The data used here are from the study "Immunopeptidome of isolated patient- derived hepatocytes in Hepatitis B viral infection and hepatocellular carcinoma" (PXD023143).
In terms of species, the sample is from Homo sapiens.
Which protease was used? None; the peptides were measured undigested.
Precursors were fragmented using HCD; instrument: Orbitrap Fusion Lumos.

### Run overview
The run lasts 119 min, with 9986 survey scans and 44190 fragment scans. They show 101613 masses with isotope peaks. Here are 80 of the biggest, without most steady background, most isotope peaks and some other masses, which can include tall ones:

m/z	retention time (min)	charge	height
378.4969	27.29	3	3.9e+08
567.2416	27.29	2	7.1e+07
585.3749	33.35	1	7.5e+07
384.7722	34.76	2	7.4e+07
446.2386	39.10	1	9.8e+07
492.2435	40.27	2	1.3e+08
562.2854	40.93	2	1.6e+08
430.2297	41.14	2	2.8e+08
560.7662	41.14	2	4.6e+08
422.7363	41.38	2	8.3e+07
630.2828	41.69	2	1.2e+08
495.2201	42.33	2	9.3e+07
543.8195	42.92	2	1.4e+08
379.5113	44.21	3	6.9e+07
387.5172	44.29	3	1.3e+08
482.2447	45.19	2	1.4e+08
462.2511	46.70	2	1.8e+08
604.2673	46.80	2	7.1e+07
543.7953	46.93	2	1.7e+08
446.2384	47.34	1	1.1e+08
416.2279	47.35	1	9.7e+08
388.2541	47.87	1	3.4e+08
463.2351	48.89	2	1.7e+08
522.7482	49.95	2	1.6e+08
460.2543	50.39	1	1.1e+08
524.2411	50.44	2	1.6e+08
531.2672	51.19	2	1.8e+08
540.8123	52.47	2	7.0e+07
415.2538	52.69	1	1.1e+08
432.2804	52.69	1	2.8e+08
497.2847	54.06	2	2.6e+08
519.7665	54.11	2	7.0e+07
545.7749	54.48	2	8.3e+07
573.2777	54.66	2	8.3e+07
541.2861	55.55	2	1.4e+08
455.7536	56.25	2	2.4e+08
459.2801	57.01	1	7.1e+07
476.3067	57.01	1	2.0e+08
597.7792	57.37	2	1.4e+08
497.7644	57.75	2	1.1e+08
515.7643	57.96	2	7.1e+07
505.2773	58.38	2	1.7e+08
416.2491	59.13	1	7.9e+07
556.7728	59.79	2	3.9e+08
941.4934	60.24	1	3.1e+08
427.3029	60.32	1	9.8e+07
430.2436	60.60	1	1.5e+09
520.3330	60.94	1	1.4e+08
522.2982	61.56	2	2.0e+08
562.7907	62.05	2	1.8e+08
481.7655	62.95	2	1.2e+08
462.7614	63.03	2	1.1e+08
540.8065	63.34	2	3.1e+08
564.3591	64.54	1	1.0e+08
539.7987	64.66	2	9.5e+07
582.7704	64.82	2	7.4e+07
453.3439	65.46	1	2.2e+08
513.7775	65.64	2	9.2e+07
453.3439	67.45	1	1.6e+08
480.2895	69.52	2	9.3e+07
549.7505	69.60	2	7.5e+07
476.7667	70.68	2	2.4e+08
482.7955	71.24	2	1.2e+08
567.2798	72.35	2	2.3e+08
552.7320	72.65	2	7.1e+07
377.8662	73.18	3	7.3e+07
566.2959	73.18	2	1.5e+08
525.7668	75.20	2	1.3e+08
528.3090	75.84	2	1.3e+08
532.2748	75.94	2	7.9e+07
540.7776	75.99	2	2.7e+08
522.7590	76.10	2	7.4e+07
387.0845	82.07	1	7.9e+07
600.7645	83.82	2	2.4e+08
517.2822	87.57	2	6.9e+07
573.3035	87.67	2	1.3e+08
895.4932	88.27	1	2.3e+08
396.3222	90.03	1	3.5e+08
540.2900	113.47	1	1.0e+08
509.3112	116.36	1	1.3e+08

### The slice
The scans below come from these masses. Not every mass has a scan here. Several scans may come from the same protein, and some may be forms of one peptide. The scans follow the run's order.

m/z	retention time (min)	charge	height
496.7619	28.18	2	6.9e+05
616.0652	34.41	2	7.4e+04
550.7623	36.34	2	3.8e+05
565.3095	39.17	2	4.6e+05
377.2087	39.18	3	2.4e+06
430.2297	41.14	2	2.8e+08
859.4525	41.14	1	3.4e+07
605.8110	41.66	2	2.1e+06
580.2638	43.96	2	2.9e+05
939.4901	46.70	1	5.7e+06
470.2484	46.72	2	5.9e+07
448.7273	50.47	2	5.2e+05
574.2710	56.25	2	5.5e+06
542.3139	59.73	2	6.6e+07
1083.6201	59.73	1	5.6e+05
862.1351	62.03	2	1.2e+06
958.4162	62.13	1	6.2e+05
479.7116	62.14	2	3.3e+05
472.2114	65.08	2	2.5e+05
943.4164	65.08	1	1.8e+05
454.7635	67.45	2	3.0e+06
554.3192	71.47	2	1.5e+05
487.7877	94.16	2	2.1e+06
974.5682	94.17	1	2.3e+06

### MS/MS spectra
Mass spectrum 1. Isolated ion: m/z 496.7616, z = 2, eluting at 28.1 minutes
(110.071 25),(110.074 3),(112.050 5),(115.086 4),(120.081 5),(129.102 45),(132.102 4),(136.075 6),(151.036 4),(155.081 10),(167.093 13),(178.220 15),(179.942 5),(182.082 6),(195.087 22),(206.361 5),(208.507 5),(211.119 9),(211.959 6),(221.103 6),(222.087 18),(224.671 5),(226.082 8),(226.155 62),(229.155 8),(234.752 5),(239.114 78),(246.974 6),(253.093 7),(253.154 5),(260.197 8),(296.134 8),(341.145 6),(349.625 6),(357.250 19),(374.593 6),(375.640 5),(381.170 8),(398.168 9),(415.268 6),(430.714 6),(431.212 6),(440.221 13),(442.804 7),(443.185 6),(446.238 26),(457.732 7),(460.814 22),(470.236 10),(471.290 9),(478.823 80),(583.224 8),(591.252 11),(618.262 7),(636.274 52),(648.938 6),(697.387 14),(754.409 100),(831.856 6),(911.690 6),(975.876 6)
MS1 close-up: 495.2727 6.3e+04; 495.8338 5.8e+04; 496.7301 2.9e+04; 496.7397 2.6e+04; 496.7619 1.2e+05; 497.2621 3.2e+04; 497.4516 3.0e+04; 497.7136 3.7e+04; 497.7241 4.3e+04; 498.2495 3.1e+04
Suggested sequence: THGPENPKL
How sure: 99%
Protein: ATP-dependent RNA helicase DHX58 (DHX58, Q96C10)
Fragment assignments:
| m/z | ion |
|---|---|
| 132.102 | y1+ |
| 260.197 | y2+ |
| 357.250 | y3+ |
| 471.290 | y4+ |
| 697.387 | y6+ |
| 754.409 | y7+ |
| 446.238 | y8++ |
| 239.114 | b2+ |
| 296.134 | b3+ |
| 636.274 | b6+ |
| 431.212 | b8++ |
| 221.103 | b2-H2O+ |
| 618.262 | b6-H2O+ |
| 211.119 | a2+ |
| 155.081 | internal-GP |
| 167.093 | internal-HG-CO |
| 195.087 | internal-HG |
| 226.155 | internal-PK |
| 341.145 | internal-PEN |
| 398.168 | internal-GPEN |
| 110.071 | imm. H |

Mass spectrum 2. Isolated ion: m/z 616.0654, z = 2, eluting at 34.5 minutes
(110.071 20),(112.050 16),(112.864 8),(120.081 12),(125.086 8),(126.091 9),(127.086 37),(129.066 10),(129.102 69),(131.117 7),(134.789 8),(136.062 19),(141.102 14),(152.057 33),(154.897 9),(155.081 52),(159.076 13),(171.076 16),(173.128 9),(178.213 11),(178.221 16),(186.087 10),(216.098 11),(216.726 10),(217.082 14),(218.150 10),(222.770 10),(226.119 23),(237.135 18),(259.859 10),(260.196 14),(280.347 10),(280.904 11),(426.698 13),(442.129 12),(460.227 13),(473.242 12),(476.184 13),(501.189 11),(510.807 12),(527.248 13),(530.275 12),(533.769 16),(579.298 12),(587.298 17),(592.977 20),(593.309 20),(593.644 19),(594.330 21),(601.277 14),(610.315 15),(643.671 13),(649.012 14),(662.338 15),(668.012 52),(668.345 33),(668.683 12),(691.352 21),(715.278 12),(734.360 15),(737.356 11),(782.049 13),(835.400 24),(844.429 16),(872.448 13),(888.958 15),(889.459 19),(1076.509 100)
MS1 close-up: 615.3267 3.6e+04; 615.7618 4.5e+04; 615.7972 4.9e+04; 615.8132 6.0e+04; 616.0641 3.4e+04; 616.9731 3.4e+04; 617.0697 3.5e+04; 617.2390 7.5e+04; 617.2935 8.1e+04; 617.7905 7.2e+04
Suggested sequence: unknown

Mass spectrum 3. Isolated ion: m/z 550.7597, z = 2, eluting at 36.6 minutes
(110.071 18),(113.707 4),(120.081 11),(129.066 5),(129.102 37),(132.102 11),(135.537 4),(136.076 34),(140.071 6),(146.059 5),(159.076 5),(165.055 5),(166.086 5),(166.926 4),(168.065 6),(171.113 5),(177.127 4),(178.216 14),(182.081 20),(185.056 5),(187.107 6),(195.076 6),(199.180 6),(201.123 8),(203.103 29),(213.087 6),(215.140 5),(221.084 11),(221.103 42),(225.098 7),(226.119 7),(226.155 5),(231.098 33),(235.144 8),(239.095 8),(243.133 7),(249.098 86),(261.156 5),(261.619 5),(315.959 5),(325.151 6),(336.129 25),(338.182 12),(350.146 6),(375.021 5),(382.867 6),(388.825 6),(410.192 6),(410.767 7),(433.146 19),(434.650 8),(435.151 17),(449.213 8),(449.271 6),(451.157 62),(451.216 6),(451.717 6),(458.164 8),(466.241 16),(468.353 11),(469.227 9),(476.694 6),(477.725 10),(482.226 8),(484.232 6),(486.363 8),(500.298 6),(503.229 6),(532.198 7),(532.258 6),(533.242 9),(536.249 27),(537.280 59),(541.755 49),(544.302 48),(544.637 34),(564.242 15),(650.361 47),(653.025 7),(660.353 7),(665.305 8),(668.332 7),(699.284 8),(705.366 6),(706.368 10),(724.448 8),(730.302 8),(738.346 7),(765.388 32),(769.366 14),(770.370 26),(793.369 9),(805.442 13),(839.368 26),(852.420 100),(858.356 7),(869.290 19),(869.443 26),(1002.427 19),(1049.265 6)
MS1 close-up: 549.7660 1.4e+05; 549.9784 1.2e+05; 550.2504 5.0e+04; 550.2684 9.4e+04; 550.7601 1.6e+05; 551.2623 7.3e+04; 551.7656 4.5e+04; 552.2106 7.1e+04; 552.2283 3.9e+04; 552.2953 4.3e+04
Suggested sequence: [Gln->pyro-Glu]-QHSDIAQRY
How sure: 99%
Protein: Endoplasmic reticulum resident protein 44 (ERP44, Q9BS26)
Fragment assignments:
| m/z | ion |
|---|---|
| 182.081 | y1+ |
| 338.182 | y2+ |
| 466.241 | y3+ |
| 537.280 | y4+ |
| 650.361 | y5+ |
| 765.388 | y6+ |
| 852.420 | y7+ |
| 249.098 | b2+ |
| 336.129 | b3+ |
| 451.157 | b4+ |
| 564.242 | b5+ |
| 449.213 | y3-NH3+ |
| 433.146 | b4-H2O+ |
| 451.216 | b8-H2O++ |
| 221.103 | a2+ |
| 536.249 | a5+ |
| 541.755 | prec-H2O++ |
| 225.098 | internal-HS |
| 110.071 | imm. H |
| 136.076 | imm. Y |
| 451.717 | b8-H2O++ isotope |

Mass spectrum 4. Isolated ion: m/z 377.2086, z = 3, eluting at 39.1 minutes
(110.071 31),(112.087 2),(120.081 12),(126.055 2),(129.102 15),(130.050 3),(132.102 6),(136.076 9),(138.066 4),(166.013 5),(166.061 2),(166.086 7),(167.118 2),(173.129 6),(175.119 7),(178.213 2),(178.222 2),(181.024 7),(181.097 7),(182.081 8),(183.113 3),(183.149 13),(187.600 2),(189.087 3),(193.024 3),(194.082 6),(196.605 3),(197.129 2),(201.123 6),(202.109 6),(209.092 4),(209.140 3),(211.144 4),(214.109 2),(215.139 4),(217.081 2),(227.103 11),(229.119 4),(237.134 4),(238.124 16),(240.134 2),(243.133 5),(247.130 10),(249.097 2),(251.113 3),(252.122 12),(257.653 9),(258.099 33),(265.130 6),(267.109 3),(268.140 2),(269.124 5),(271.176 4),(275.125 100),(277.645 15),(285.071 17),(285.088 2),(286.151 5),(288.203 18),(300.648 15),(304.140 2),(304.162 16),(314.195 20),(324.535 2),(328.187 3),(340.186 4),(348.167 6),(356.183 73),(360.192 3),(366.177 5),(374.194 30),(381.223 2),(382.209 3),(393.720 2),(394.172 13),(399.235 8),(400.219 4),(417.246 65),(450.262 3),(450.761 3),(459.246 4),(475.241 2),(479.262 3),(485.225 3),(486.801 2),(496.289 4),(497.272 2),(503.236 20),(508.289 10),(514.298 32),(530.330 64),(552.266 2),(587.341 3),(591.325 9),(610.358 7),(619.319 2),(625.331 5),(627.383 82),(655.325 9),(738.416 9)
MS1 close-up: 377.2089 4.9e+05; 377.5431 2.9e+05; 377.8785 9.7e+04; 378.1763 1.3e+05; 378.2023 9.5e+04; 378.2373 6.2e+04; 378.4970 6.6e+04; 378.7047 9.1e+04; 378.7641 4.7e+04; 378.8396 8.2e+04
Suggested sequence: HHVEPLERL
How sure: 99%
Protein: Serpin H1 (SERPINH1, P50454)
Fragment assignments:
| m/z | ion |
|---|---|
| 132.102 | y1+ |
| 288.203 | y2+ |
| 417.246 | y3+ |
| 530.330 | y4+ |
| 627.383 | y5+ |
| 314.195 | y5++ |
| 275.125 | b2+ |
| 138.066 | b2++ |
| 374.194 | b3+ |
| 187.600 | b3++ |
| 503.236 | b4+ |
| 252.122 | b4++ |
| 300.648 | b5++ |
| 271.176 | y2-NH3+ |
| 399.235 | y3-H2O+ |
| 400.219 | y3-NH3+ |
| 610.358 | y5-NH3+ |
| 738.416 | y6-H2O+ |
| 356.183 | b3-H2O+ |
| 485.225 | b4-H2O+ |
| 247.130 | a2+ |
| 475.241 | a4+ |
| 183.149 | internal-PL-CO |
| 201.123 | internal-VE-CO |
| 209.092 | internal-EP-H2O |
| 209.140 | internal-HV-CO |
| 211.144 | internal-PL |
| 215.139 | internal-LE-CO |
| 227.103 | internal-EP |
| 229.119 | internal-VE |
| 237.134 | internal-HV |
| 243.133 | internal-LE |
| 268.140 | internal-ER-H2O |
| 286.151 | internal-ER |
| 340.186 | internal-EPL |
| 348.167 | internal-HVE-H2O |
| 366.177 | internal-HVE |
| 496.289 | internal-PLER |
| 110.071 | imm. H |
| 112.087 | imm. R-NH3 |

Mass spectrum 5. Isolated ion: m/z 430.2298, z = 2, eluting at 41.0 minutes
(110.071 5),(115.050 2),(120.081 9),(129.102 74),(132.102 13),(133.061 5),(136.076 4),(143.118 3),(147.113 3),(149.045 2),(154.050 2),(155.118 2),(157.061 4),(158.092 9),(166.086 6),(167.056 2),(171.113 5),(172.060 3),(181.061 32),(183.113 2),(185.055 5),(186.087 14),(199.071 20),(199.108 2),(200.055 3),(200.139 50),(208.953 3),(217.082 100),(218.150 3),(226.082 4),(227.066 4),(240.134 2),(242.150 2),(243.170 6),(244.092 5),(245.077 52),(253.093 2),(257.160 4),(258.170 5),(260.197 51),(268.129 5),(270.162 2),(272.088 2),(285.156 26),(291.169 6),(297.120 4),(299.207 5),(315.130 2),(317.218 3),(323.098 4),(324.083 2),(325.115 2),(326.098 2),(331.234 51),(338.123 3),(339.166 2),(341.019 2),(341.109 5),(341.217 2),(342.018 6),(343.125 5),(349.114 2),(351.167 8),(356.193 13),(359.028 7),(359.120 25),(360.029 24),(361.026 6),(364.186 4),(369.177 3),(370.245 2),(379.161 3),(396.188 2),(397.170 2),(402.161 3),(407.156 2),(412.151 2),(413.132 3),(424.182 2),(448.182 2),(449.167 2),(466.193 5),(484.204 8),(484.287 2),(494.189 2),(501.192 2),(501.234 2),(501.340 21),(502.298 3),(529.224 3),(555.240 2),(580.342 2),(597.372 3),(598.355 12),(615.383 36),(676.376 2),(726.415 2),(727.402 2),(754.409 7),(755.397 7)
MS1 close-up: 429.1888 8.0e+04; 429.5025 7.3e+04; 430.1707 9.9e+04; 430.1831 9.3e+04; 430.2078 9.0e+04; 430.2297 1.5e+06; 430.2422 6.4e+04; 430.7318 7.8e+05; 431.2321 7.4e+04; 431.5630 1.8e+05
Suggested sequence: DENAVAKI
How sure: 99%
Protein: All-trans-retinol dehydrogenase [NAD(+)] ADH1B (ADH1B, P00325) (or a close relative)
Fragment assignments:
| m/z | ion |
|---|---|
| 132.102 | y1+ |
| 260.197 | y2+ |
| 331.234 | y3+ |
| 501.340 | y5+ |
| 615.383 | y6+ |
| 245.077 | b2+ |
| 359.120 | b3+ |
| 529.224 | b5+ |
| 243.170 | y2-NH3+ |
| 598.355 | y6-NH3+ |
| 726.415 | y7-H2O+ |
| 727.402 | y7-NH3+ |
| 227.066 | b2-H2O+ |
| 341.109 | b3-H2O+ |
| 412.151 | b4-H2O+ |
| 413.132 | b4-NH3+ |
| 217.082 | a2+ |
| 501.234 | a5+ |
| 143.118 | internal-AV-CO |
| 158.092 | internal-NA-CO |
| 171.113 | internal-AV |
| 186.087 | internal-NA |
| 200.139 | internal-AK |
| 226.082 | internal-EN-H2O |
| 242.150 | internal-AVA |
| 244.092 | internal-EN |
| 285.156 | internal-NAV |
| 297.120 | internal-ENA-H2O |
| 299.207 | internal-VAK |
| 315.130 | internal-ENA |
| 356.193 | internal-NAVA |
| 370.245 | internal-AVAK |

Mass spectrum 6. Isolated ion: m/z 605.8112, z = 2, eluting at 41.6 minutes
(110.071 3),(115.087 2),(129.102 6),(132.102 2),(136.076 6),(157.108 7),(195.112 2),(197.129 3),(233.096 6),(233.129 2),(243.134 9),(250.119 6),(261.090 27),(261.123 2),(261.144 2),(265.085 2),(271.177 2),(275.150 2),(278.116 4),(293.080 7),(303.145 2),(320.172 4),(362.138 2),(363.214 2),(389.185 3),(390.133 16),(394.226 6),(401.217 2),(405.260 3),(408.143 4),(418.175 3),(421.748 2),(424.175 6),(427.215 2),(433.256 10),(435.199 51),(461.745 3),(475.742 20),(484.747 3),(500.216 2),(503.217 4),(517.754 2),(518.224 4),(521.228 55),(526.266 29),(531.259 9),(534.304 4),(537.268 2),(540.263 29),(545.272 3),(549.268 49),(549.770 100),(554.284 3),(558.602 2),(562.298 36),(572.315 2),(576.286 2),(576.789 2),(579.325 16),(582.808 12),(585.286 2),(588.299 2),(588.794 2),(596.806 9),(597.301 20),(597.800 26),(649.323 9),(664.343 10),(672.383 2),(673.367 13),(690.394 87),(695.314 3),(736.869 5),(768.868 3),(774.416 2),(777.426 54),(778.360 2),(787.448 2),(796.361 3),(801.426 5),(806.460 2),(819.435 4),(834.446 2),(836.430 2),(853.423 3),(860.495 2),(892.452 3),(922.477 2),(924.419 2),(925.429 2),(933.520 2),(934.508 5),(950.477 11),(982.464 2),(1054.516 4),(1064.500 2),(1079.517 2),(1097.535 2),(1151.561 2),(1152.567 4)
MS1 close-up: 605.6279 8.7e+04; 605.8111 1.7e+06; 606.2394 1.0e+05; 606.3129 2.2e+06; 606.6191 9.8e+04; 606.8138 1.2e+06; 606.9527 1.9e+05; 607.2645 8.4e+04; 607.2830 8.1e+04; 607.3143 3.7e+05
Suggested sequence: unassigned

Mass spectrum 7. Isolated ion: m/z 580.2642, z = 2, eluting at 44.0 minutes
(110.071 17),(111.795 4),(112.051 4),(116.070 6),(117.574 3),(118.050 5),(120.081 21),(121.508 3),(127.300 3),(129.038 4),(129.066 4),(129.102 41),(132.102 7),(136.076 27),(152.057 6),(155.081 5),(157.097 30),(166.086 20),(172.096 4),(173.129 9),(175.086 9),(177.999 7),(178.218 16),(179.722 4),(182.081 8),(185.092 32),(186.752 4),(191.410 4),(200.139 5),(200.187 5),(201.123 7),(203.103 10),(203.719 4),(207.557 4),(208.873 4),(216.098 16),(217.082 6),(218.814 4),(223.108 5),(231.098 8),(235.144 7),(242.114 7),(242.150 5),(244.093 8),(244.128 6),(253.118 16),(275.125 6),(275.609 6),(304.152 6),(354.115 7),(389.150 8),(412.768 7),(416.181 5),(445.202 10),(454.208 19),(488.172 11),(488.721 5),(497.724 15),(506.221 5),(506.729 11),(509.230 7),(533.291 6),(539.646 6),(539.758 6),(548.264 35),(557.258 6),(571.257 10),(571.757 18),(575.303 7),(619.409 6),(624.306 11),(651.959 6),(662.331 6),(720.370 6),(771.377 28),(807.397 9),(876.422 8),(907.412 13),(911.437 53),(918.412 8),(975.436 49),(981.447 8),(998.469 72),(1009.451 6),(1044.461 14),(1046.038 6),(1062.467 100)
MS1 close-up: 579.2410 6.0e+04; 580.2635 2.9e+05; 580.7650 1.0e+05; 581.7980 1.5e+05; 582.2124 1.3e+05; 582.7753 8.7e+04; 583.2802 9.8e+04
Suggested sequence: PSGM[Oxidation]FRSQSF
How sure: 99%
Protein: Tensin-1 (TNS1, Q9HBL0)
Fragment assignments:
| m/z | ion |
|---|---|
| 166.086 | y1+ |
| 253.118 | y2+ |
| 624.306 | y5+ |
| 771.377 | y6+ |
| 918.412 | y7+ |
| 975.436 | y8+ |
| 1062.467 | y9+ |
| 185.092 | b2+ |
| 242.114 | b3+ |
| 389.150 | b4+ |
| 907.412 | b8+ |
| 454.208 | b8++ |
| 497.724 | b9++ |
| 911.437 | y8-CH4SO+ |
| 998.469 | y9-CH4SO+ |
| 1044.461 | y9-H2O+ |
| 445.202 | b8-H2O++ |
| 488.721 | b9-H2O++ |
| 157.097 | a2+ |
| 548.264 | prec-CH4SO++ |
| 571.257 | prec-H2O++ |
| 216.098 | internal-SQ |
| 120.081 | imm. F |

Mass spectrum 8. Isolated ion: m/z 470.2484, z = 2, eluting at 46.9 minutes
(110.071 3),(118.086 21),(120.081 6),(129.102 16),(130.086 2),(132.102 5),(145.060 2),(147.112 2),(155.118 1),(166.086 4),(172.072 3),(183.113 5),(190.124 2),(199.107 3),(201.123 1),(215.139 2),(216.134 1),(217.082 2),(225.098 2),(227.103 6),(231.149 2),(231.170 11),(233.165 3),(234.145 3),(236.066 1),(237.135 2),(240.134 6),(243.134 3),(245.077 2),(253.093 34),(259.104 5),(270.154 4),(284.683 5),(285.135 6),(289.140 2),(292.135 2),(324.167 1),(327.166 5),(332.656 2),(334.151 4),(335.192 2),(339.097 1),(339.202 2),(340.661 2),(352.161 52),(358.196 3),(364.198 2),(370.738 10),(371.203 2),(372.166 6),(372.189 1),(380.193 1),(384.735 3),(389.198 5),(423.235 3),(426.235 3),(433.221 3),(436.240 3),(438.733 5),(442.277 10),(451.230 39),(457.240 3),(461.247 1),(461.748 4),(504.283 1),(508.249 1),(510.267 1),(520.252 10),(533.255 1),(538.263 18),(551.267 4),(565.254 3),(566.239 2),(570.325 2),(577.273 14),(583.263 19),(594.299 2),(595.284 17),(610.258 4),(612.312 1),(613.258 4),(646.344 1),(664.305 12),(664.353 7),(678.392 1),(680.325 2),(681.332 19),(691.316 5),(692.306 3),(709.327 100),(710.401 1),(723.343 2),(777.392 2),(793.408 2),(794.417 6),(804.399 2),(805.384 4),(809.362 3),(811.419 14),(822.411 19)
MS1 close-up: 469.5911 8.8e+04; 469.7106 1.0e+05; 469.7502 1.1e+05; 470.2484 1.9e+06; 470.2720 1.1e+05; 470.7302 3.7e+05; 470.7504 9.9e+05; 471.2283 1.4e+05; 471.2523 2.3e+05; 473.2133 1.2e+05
Suggested sequence: DHVVSGNLV
How sure: 99%
Protein: All-trans-retinol dehydrogenase [NAD(+)] ADH1B (ADH1B, P00325)
Fragment assignments:
| m/z | ion |
|---|---|
| 118.086 | y1+ |
| 231.170 | y2+ |
| 253.093 | b2+ |
| 352.161 | b3+ |
| 451.230 | b4+ |
| 538.263 | b5+ |
| 595.284 | b6+ |
| 709.327 | b7+ |
| 822.411 | b8+ |
| 570.325 | y6-H2O+ |
| 334.151 | b3-H2O+ |
| 433.221 | b4-H2O+ |
| 520.252 | b5-H2O+ |
| 577.273 | b6-H2O+ |
| 289.140 | b6-H2O++ |
| 691.316 | b7-H2O+ |
| 692.306 | b7-NH3+ |
| 804.399 | b8-H2O+ |
| 805.384 | b8-NH3+ |
| 225.098 | a2+ |
| 324.167 | a3+ |
| 423.235 | a4+ |
| 510.267 | a5+ |
| 681.332 | a7+ |
| 794.417 | a8+ |
| 461.247 | prec-H2O++ |
| 145.060 | internal-SG |
| 172.072 | internal-GN |
| 237.135 | internal-HV |
| 259.104 | internal-SGN |
| 372.189 | internal-SGNL |
| 110.071 | imm. H |

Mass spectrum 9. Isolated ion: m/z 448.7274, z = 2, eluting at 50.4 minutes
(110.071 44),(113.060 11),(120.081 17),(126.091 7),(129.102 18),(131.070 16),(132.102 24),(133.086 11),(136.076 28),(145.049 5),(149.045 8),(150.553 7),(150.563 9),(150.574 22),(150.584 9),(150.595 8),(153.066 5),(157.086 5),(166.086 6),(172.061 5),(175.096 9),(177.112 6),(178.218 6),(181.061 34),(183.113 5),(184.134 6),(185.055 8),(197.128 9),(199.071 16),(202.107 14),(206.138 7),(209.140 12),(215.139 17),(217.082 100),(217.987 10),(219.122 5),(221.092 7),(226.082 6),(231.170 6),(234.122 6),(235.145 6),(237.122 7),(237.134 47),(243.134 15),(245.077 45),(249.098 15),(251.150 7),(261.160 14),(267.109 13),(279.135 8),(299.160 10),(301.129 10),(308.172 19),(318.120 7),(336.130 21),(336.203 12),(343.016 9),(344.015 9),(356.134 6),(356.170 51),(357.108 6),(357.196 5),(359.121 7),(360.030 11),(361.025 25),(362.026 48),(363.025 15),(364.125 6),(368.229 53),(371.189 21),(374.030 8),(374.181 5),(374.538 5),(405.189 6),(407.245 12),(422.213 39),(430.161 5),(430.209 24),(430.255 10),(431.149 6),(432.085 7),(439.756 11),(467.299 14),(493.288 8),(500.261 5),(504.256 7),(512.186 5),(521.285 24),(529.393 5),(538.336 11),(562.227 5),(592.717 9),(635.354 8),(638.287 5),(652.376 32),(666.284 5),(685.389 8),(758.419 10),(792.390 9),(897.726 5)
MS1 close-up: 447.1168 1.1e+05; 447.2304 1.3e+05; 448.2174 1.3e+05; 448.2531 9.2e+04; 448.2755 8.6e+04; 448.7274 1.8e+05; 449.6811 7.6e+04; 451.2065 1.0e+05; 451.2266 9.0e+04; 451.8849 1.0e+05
Suggested sequence: DENAVHVL
How sure: 99%
Protein: RNA-binding protein 12 (RBM12, Q9NTZ6)
Fragment assignments:
| m/z | ion |
|---|---|
| 132.102 | y1+ |
| 231.170 | y2+ |
| 368.229 | y3+ |
| 467.299 | y4+ |
| 538.336 | y5+ |
| 652.376 | y6+ |
| 245.077 | b2+ |
| 359.121 | b3+ |
| 430.161 | b4+ |
| 666.284 | b6+ |
| 635.354 | y6-NH3+ |
| 217.082 | a2+ |
| 638.287 | a6+ |
| 308.172 | internal-AVH |
| 336.203 | internal-VHV |
| 422.213 | internal-NAVH |
| 110.071 | imm. H |

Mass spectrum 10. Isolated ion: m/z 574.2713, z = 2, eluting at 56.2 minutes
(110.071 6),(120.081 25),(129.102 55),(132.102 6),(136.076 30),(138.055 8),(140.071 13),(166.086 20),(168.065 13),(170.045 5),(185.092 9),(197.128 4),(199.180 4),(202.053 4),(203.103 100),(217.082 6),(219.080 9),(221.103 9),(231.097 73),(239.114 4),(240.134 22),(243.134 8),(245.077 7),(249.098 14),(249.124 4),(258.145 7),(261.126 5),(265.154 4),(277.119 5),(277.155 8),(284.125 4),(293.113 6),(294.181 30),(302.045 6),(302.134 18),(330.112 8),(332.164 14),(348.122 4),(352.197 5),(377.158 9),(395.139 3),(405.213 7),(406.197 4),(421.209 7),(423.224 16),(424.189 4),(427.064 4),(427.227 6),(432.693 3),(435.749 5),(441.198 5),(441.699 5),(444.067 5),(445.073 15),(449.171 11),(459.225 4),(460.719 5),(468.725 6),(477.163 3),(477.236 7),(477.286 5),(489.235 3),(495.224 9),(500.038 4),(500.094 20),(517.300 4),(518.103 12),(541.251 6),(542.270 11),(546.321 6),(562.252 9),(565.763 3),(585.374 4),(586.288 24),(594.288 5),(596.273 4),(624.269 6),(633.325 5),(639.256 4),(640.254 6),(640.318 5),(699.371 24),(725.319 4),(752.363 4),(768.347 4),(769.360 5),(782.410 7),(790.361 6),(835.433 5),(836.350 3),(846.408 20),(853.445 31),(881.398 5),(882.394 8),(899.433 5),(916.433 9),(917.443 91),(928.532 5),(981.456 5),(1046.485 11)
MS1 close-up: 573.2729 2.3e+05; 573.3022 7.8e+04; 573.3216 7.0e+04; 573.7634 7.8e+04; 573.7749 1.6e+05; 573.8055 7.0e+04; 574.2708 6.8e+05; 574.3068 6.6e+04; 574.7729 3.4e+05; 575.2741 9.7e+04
Suggested sequence: TEAM[Oxidation]LYEKF
How sure: 99%
Protein: Polyadenylate-binding protein 1 (PABPC1, P11940) (or a close relative)
Fragment assignments:
| m/z | ion |
|---|---|
| 166.086 | y1+ |
| 294.181 | y2+ |
| 423.224 | y3+ |
| 586.288 | y4+ |
| 699.371 | y5+ |
| 846.408 | y6+ |
| 917.443 | y7+ |
| 459.225 | y7++ |
| 1046.485 | y8+ |
| 231.097 | b2+ |
| 302.134 | b3+ |
| 449.171 | b4+ |
| 562.252 | b5+ |
| 725.319 | b6+ |
| 277.155 | y2-NH3+ |
| 405.213 | y3-H2O+ |
| 406.197 | y3-NH3+ |
| 782.410 | y6-CH4SO+ |
| 853.445 | y7-CH4SO+ |
| 899.433 | y7-H2O+ |
| 427.227 | y7-CH4SO++ |
| 284.125 | b3-H2O+ |
| 790.361 | b7-CH4SO+ |
| 836.350 | b7-H2O+ |
| 203.103 | a2+ |
| 542.270 | prec-CH4SO++ |
| 219.080 | internal-AM[Oxidation] |
| 240.134 | internal-EK-H2O |
| 258.145 | internal-EK |
| 261.126 | internal-M[Oxidation]L |
| 293.113 | internal-YE |
| 330.112 | internal-EAM[Oxidation]-H2O |
| 332.164 | internal-AM[Oxidation]L |
| 348.122 | internal-EAM[Oxidation] |
| 421.209 | internal-YEK |
| 424.189 | internal-M[Oxidation]LY |
| 495.224 | internal-AM[Oxidation]LY |
| 120.081 | imm. F |
| 136.076 | imm. Y |

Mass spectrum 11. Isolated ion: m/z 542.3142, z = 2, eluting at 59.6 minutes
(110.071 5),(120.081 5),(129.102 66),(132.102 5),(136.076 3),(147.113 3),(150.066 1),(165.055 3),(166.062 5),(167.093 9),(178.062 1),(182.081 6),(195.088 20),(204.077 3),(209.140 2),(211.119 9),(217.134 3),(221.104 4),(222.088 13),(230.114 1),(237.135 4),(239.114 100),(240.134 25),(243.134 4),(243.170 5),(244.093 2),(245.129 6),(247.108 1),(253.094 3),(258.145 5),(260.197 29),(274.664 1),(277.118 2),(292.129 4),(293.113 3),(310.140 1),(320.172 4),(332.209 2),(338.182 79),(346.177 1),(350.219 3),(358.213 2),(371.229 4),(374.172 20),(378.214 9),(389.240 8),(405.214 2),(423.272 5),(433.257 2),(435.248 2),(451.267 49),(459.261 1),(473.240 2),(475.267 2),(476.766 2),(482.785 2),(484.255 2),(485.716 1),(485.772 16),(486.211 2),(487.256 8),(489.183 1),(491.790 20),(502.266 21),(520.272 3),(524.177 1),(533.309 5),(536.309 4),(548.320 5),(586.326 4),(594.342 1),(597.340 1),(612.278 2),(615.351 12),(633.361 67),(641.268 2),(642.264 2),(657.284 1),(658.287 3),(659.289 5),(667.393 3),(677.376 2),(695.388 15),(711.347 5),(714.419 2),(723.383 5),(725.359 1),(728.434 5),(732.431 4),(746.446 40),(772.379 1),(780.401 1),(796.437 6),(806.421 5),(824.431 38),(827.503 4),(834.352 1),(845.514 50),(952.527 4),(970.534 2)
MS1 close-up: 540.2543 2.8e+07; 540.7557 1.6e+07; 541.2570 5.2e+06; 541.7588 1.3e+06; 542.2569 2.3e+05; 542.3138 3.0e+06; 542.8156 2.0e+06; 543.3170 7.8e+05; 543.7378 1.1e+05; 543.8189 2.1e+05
Suggested sequence: THVLPFEKI
How sure: 99%
Protein: All-trans-retinol dehydrogenase [NAD(+)] ADH1B (ADH1B, P00325) (or a close relative)
Fragment assignments:
| m/z | ion |
|---|---|
| 132.102 | y1+ |
| 260.197 | y2+ |
| 389.240 | y3+ |
| 536.309 | y4+ |
| 633.361 | y5+ |
| 746.446 | y6+ |
| 845.514 | y7+ |
| 491.790 | y8++ |
| 239.114 | b2+ |
| 338.182 | b3+ |
| 451.267 | b4+ |
| 548.320 | b5+ |
| 274.664 | b5++ |
| 695.388 | b6+ |
| 824.431 | b7+ |
| 952.527 | b8+ |
| 476.766 | b8++ |
| 243.170 | y2-NH3+ |
| 371.229 | y3-H2O+ |
| 615.351 | y5-H2O+ |
| 728.434 | y6-H2O+ |
| 827.503 | y7-H2O+ |
| 482.785 | y8-H2O++ |
| 221.104 | b2-H2O+ |
| 320.172 | b3-H2O+ |
| 433.257 | b4-H2O+ |
| 217.134 | b4-H2O++ |
| 677.376 | b6-H2O+ |
| 806.421 | b7-H2O+ |
| 211.119 | a2+ |
| 423.272 | a4+ |
| 667.393 | a6+ |
| 796.437 | a7+ |
| 533.309 | prec-H2O++ |
| 209.140 | internal-HV-CO |
| 237.135 | internal-HV |
| 240.134 | internal-EK-H2O |
| 245.129 | internal-PF |
| 258.145 | internal-EK |
| 277.118 | internal-FE |
| 350.219 | internal-HVL |
| 358.213 | internal-LPF |
| 374.172 | internal-PFE |
| 405.214 | internal-FEK |
| 487.256 | internal-LPFE |
| 502.266 | internal-PFEK |
| 110.071 | imm. H |
| 120.081 | imm. F |

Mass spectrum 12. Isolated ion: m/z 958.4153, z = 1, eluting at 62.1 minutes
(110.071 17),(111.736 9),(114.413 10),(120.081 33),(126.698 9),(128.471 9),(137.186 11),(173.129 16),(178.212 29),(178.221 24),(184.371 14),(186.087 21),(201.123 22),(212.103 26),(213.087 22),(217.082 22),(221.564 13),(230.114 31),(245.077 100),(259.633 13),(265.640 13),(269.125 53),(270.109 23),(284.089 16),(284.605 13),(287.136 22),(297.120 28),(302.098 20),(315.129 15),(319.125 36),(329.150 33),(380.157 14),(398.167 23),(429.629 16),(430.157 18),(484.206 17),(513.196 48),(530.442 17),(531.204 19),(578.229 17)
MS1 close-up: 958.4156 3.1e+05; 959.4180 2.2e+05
Suggested sequence: DEGQTVFY
How sure: 99%
Protein: DNA-directed RNA polymerase I subunit RPA12 (POLR1H, Q9P1U0)
Fragment assignments:
| m/z | ion |
|---|---|
| 329.150 | y2+ |
| 245.077 | b2+ |
| 302.098 | b3+ |
| 430.157 | b4+ |
| 531.204 | b5+ |
| 513.196 | b5-H2O+ |
| 217.082 | a2+ |
| 269.125 | internal-GQT-H2O |
| 287.136 | internal-GQT |
| 297.120 | internal-EGQ-H2O |
| 315.129 | internal-EGQ |
| 120.081 | imm. F |

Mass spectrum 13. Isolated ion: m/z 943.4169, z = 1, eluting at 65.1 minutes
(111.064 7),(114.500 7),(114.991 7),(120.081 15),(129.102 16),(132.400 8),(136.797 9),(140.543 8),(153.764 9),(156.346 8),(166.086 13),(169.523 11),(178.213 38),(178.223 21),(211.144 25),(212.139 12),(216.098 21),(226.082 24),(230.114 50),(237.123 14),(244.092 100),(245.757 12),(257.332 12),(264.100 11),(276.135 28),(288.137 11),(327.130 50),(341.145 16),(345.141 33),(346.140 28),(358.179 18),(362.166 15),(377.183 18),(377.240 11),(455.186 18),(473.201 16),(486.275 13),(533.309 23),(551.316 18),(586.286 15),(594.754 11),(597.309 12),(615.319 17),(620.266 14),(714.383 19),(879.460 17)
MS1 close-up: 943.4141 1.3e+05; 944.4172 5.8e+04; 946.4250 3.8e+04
Suggested sequence: NETQFSAF
How sure: 99%
Protein: Protein LRATD1 (LRATD1, Q96KN4)
Fragment assignments:
| m/z | ion |
|---|---|
| 166.086 | y1+ |
| 237.123 | y2+ |
| 244.092 | b2+ |
| 345.141 | b3+ |
| 473.201 | b4+ |
| 620.266 | b5+ |
| 455.186 | b4-H2O+ |
| 216.098 | a2+ |
| 377.183 | internal-TQF |
| 120.081 | imm. F |

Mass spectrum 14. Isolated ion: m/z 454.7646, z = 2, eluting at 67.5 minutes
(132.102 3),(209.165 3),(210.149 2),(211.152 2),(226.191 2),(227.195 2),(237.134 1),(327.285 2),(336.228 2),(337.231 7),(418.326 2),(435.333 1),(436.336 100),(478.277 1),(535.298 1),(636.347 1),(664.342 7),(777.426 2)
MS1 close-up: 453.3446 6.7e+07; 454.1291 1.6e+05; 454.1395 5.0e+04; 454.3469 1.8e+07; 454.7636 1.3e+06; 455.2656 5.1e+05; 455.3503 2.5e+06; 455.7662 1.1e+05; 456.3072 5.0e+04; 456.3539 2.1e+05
Suggested sequence: VHAGLGELL
How sure: 85%
Protein: Serpin H1 (SERPINH1, P50454)
Fragment assignments:
| m/z | ion |
|---|---|
| 132.102 | y1+ |
| 237.134 | b2+ |
| 478.277 | b5+ |
| 535.298 | b6+ |
| 664.342 | b7+ |
| 777.426 | b8+ |
| 636.347 | a7+ |

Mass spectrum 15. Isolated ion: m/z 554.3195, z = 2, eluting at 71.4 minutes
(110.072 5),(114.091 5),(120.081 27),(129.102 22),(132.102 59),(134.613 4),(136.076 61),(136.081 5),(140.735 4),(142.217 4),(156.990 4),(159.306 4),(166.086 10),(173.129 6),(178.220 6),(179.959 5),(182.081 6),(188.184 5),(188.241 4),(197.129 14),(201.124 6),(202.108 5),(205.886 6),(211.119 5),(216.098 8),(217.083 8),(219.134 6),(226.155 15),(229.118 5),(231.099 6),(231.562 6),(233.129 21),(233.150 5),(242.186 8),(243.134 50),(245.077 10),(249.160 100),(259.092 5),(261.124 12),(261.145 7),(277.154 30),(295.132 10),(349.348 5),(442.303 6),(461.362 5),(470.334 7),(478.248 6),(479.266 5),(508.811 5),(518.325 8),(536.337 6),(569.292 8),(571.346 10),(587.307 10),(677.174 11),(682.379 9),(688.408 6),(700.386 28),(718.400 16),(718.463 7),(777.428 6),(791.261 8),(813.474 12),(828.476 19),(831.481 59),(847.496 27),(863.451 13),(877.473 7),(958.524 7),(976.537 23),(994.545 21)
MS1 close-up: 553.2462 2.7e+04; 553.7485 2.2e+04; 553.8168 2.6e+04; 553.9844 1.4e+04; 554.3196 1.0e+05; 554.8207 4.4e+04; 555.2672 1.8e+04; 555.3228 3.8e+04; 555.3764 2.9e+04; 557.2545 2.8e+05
Suggested sequence: LYLKSIEEL
How sure: 99%
Protein: Dihydropyrimidine dehydrogenase [NADP(+)] (DPYD, Q12882)
Fragment assignments:
| m/z | ion |
|---|---|
| 132.102 | y1+ |
| 261.145 | y2+ |
| 718.400 | y6+ |
| 831.481 | y7+ |
| 994.545 | y8+ |
| 277.154 | b2+ |
| 847.496 | b7+ |
| 976.537 | b8+ |
| 114.091 | y1-H2O+ |
| 243.134 | y2-H2O+ |
| 700.386 | y6-H2O+ |
| 813.474 | y7-H2O+ |
| 958.524 | b8-H2O+ |
| 249.160 | a2+ |
| 173.129 | internal-SI-CO |
| 201.124 | internal-SI |
| 231.099 | internal-EE-CO |
| 242.186 | internal-LK |
| 259.092 | internal-EE |
| 442.303 | internal-LKSI |
| 136.076 | imm. Y |

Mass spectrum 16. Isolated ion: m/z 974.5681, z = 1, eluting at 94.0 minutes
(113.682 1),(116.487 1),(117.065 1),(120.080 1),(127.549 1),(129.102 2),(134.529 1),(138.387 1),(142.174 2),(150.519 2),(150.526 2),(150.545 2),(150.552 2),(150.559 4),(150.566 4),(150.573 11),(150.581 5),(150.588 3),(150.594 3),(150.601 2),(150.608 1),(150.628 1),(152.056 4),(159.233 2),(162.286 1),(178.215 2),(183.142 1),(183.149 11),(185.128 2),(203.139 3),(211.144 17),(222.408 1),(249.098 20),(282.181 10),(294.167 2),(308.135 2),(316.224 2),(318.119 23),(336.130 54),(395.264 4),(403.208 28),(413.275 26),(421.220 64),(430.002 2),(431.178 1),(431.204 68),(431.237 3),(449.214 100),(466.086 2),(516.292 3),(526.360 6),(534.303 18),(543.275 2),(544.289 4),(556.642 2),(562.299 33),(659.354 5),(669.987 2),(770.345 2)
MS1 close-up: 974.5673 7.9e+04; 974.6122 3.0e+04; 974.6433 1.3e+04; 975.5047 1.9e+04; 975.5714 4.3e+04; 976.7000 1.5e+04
Suggested sequence: [Gln->pyro-Glu]-QHSIIPLAL
How sure: 99%
Protein: Tensin-1 (TNS1, Q9HBL0)
Fragment assignments:
| m/z | ion |
|---|---|
| 203.139 | y2+ |
| 316.224 | y3+ |
| 413.275 | y4+ |
| 526.360 | y5+ |
| 249.098 | b2+ |
| 336.130 | b3+ |
| 449.214 | b4+ |
| 562.299 | b5+ |
| 659.354 | b6+ |
| 185.128 | y2-H2O+ |
| 395.264 | y4-H2O+ |
| 431.204 | b4-H2O+ |
| 544.289 | b5-H2O+ |
| 308.135 | a3+ |
| 421.220 | a4+ |
| 534.303 | a5+ |
| 183.149 | internal-IP-CO |
| 211.144 | internal-IP |
| 282.181 | internal-PLA |

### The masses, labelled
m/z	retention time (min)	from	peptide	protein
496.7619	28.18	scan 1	THGPENPKL	DHX58
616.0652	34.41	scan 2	no label	-
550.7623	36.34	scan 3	[Gln->pyro-Glu]-QHSDIAQRY	ERP44
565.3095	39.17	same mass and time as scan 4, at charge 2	HHVEPLERL	SERPINH1
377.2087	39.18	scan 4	HHVEPLERL	SERPINH1
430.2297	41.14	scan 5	DENAVAKI	ADH1B (or a close relative)
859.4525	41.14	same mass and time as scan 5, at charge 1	DENAVAKI	ADH1B (or a close relative)
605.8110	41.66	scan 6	no label	-
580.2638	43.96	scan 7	PSGM[Oxidation]FRSQSF	TNS1
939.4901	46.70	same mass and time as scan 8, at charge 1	DHVVSGNLV	ADH1B
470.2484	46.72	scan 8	DHVVSGNLV	ADH1B
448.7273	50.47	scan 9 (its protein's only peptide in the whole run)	DENAVHVL	RBM12 (rests on one peptide)
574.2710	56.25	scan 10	TEAM[Oxidation]LYEKF	PABPC1 (or a close relative)
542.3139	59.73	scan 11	THVLPFEKI	ADH1B (or a close relative)
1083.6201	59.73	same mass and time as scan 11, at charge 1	THVLPFEKI	ADH1B (or a close relative)
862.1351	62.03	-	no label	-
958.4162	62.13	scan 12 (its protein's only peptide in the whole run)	DEGQTVFY	POLR1H (rests on one peptide)
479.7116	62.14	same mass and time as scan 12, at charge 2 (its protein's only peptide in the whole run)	DEGQTVFY	POLR1H (rests on one peptide)
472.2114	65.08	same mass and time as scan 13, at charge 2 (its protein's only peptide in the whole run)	NETQFSAF	LRATD1 (rests on one peptide)
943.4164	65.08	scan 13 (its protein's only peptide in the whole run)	NETQFSAF	LRATD1 (rests on one peptide)
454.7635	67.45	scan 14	VHAGLGELL	SERPINH1
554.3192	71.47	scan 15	LYLKSIEEL	DPYD
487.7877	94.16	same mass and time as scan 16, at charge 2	[Gln->pyro-Glu]-QHSIIPLAL	TNS1
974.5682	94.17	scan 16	[Gln->pyro-Glu]-QHSIIPLAL	TNS1

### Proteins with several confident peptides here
- Scans 4 and 14: 2 peptides of Serpin H1 (SERPINH1, P50454). These scans cover residues 107-115 and 273-281 of its 418 residues.
- Scans 5, 8 and 11: 3 peptides of All-trans-retinol dehydrogenase [NAD(+)] ADH1B (ADH1B, P00325). These scans cover residues 51-59, 154-161 and 348-356 of its 375 residues. 2 of the peptides could also come from a close relative.
- Scans 7 and 16: 2 peptides of Tensin-1 (TNS1, Q9HBL0). These scans cover residues 738-747 and 1660-1668 of its 1839 residues.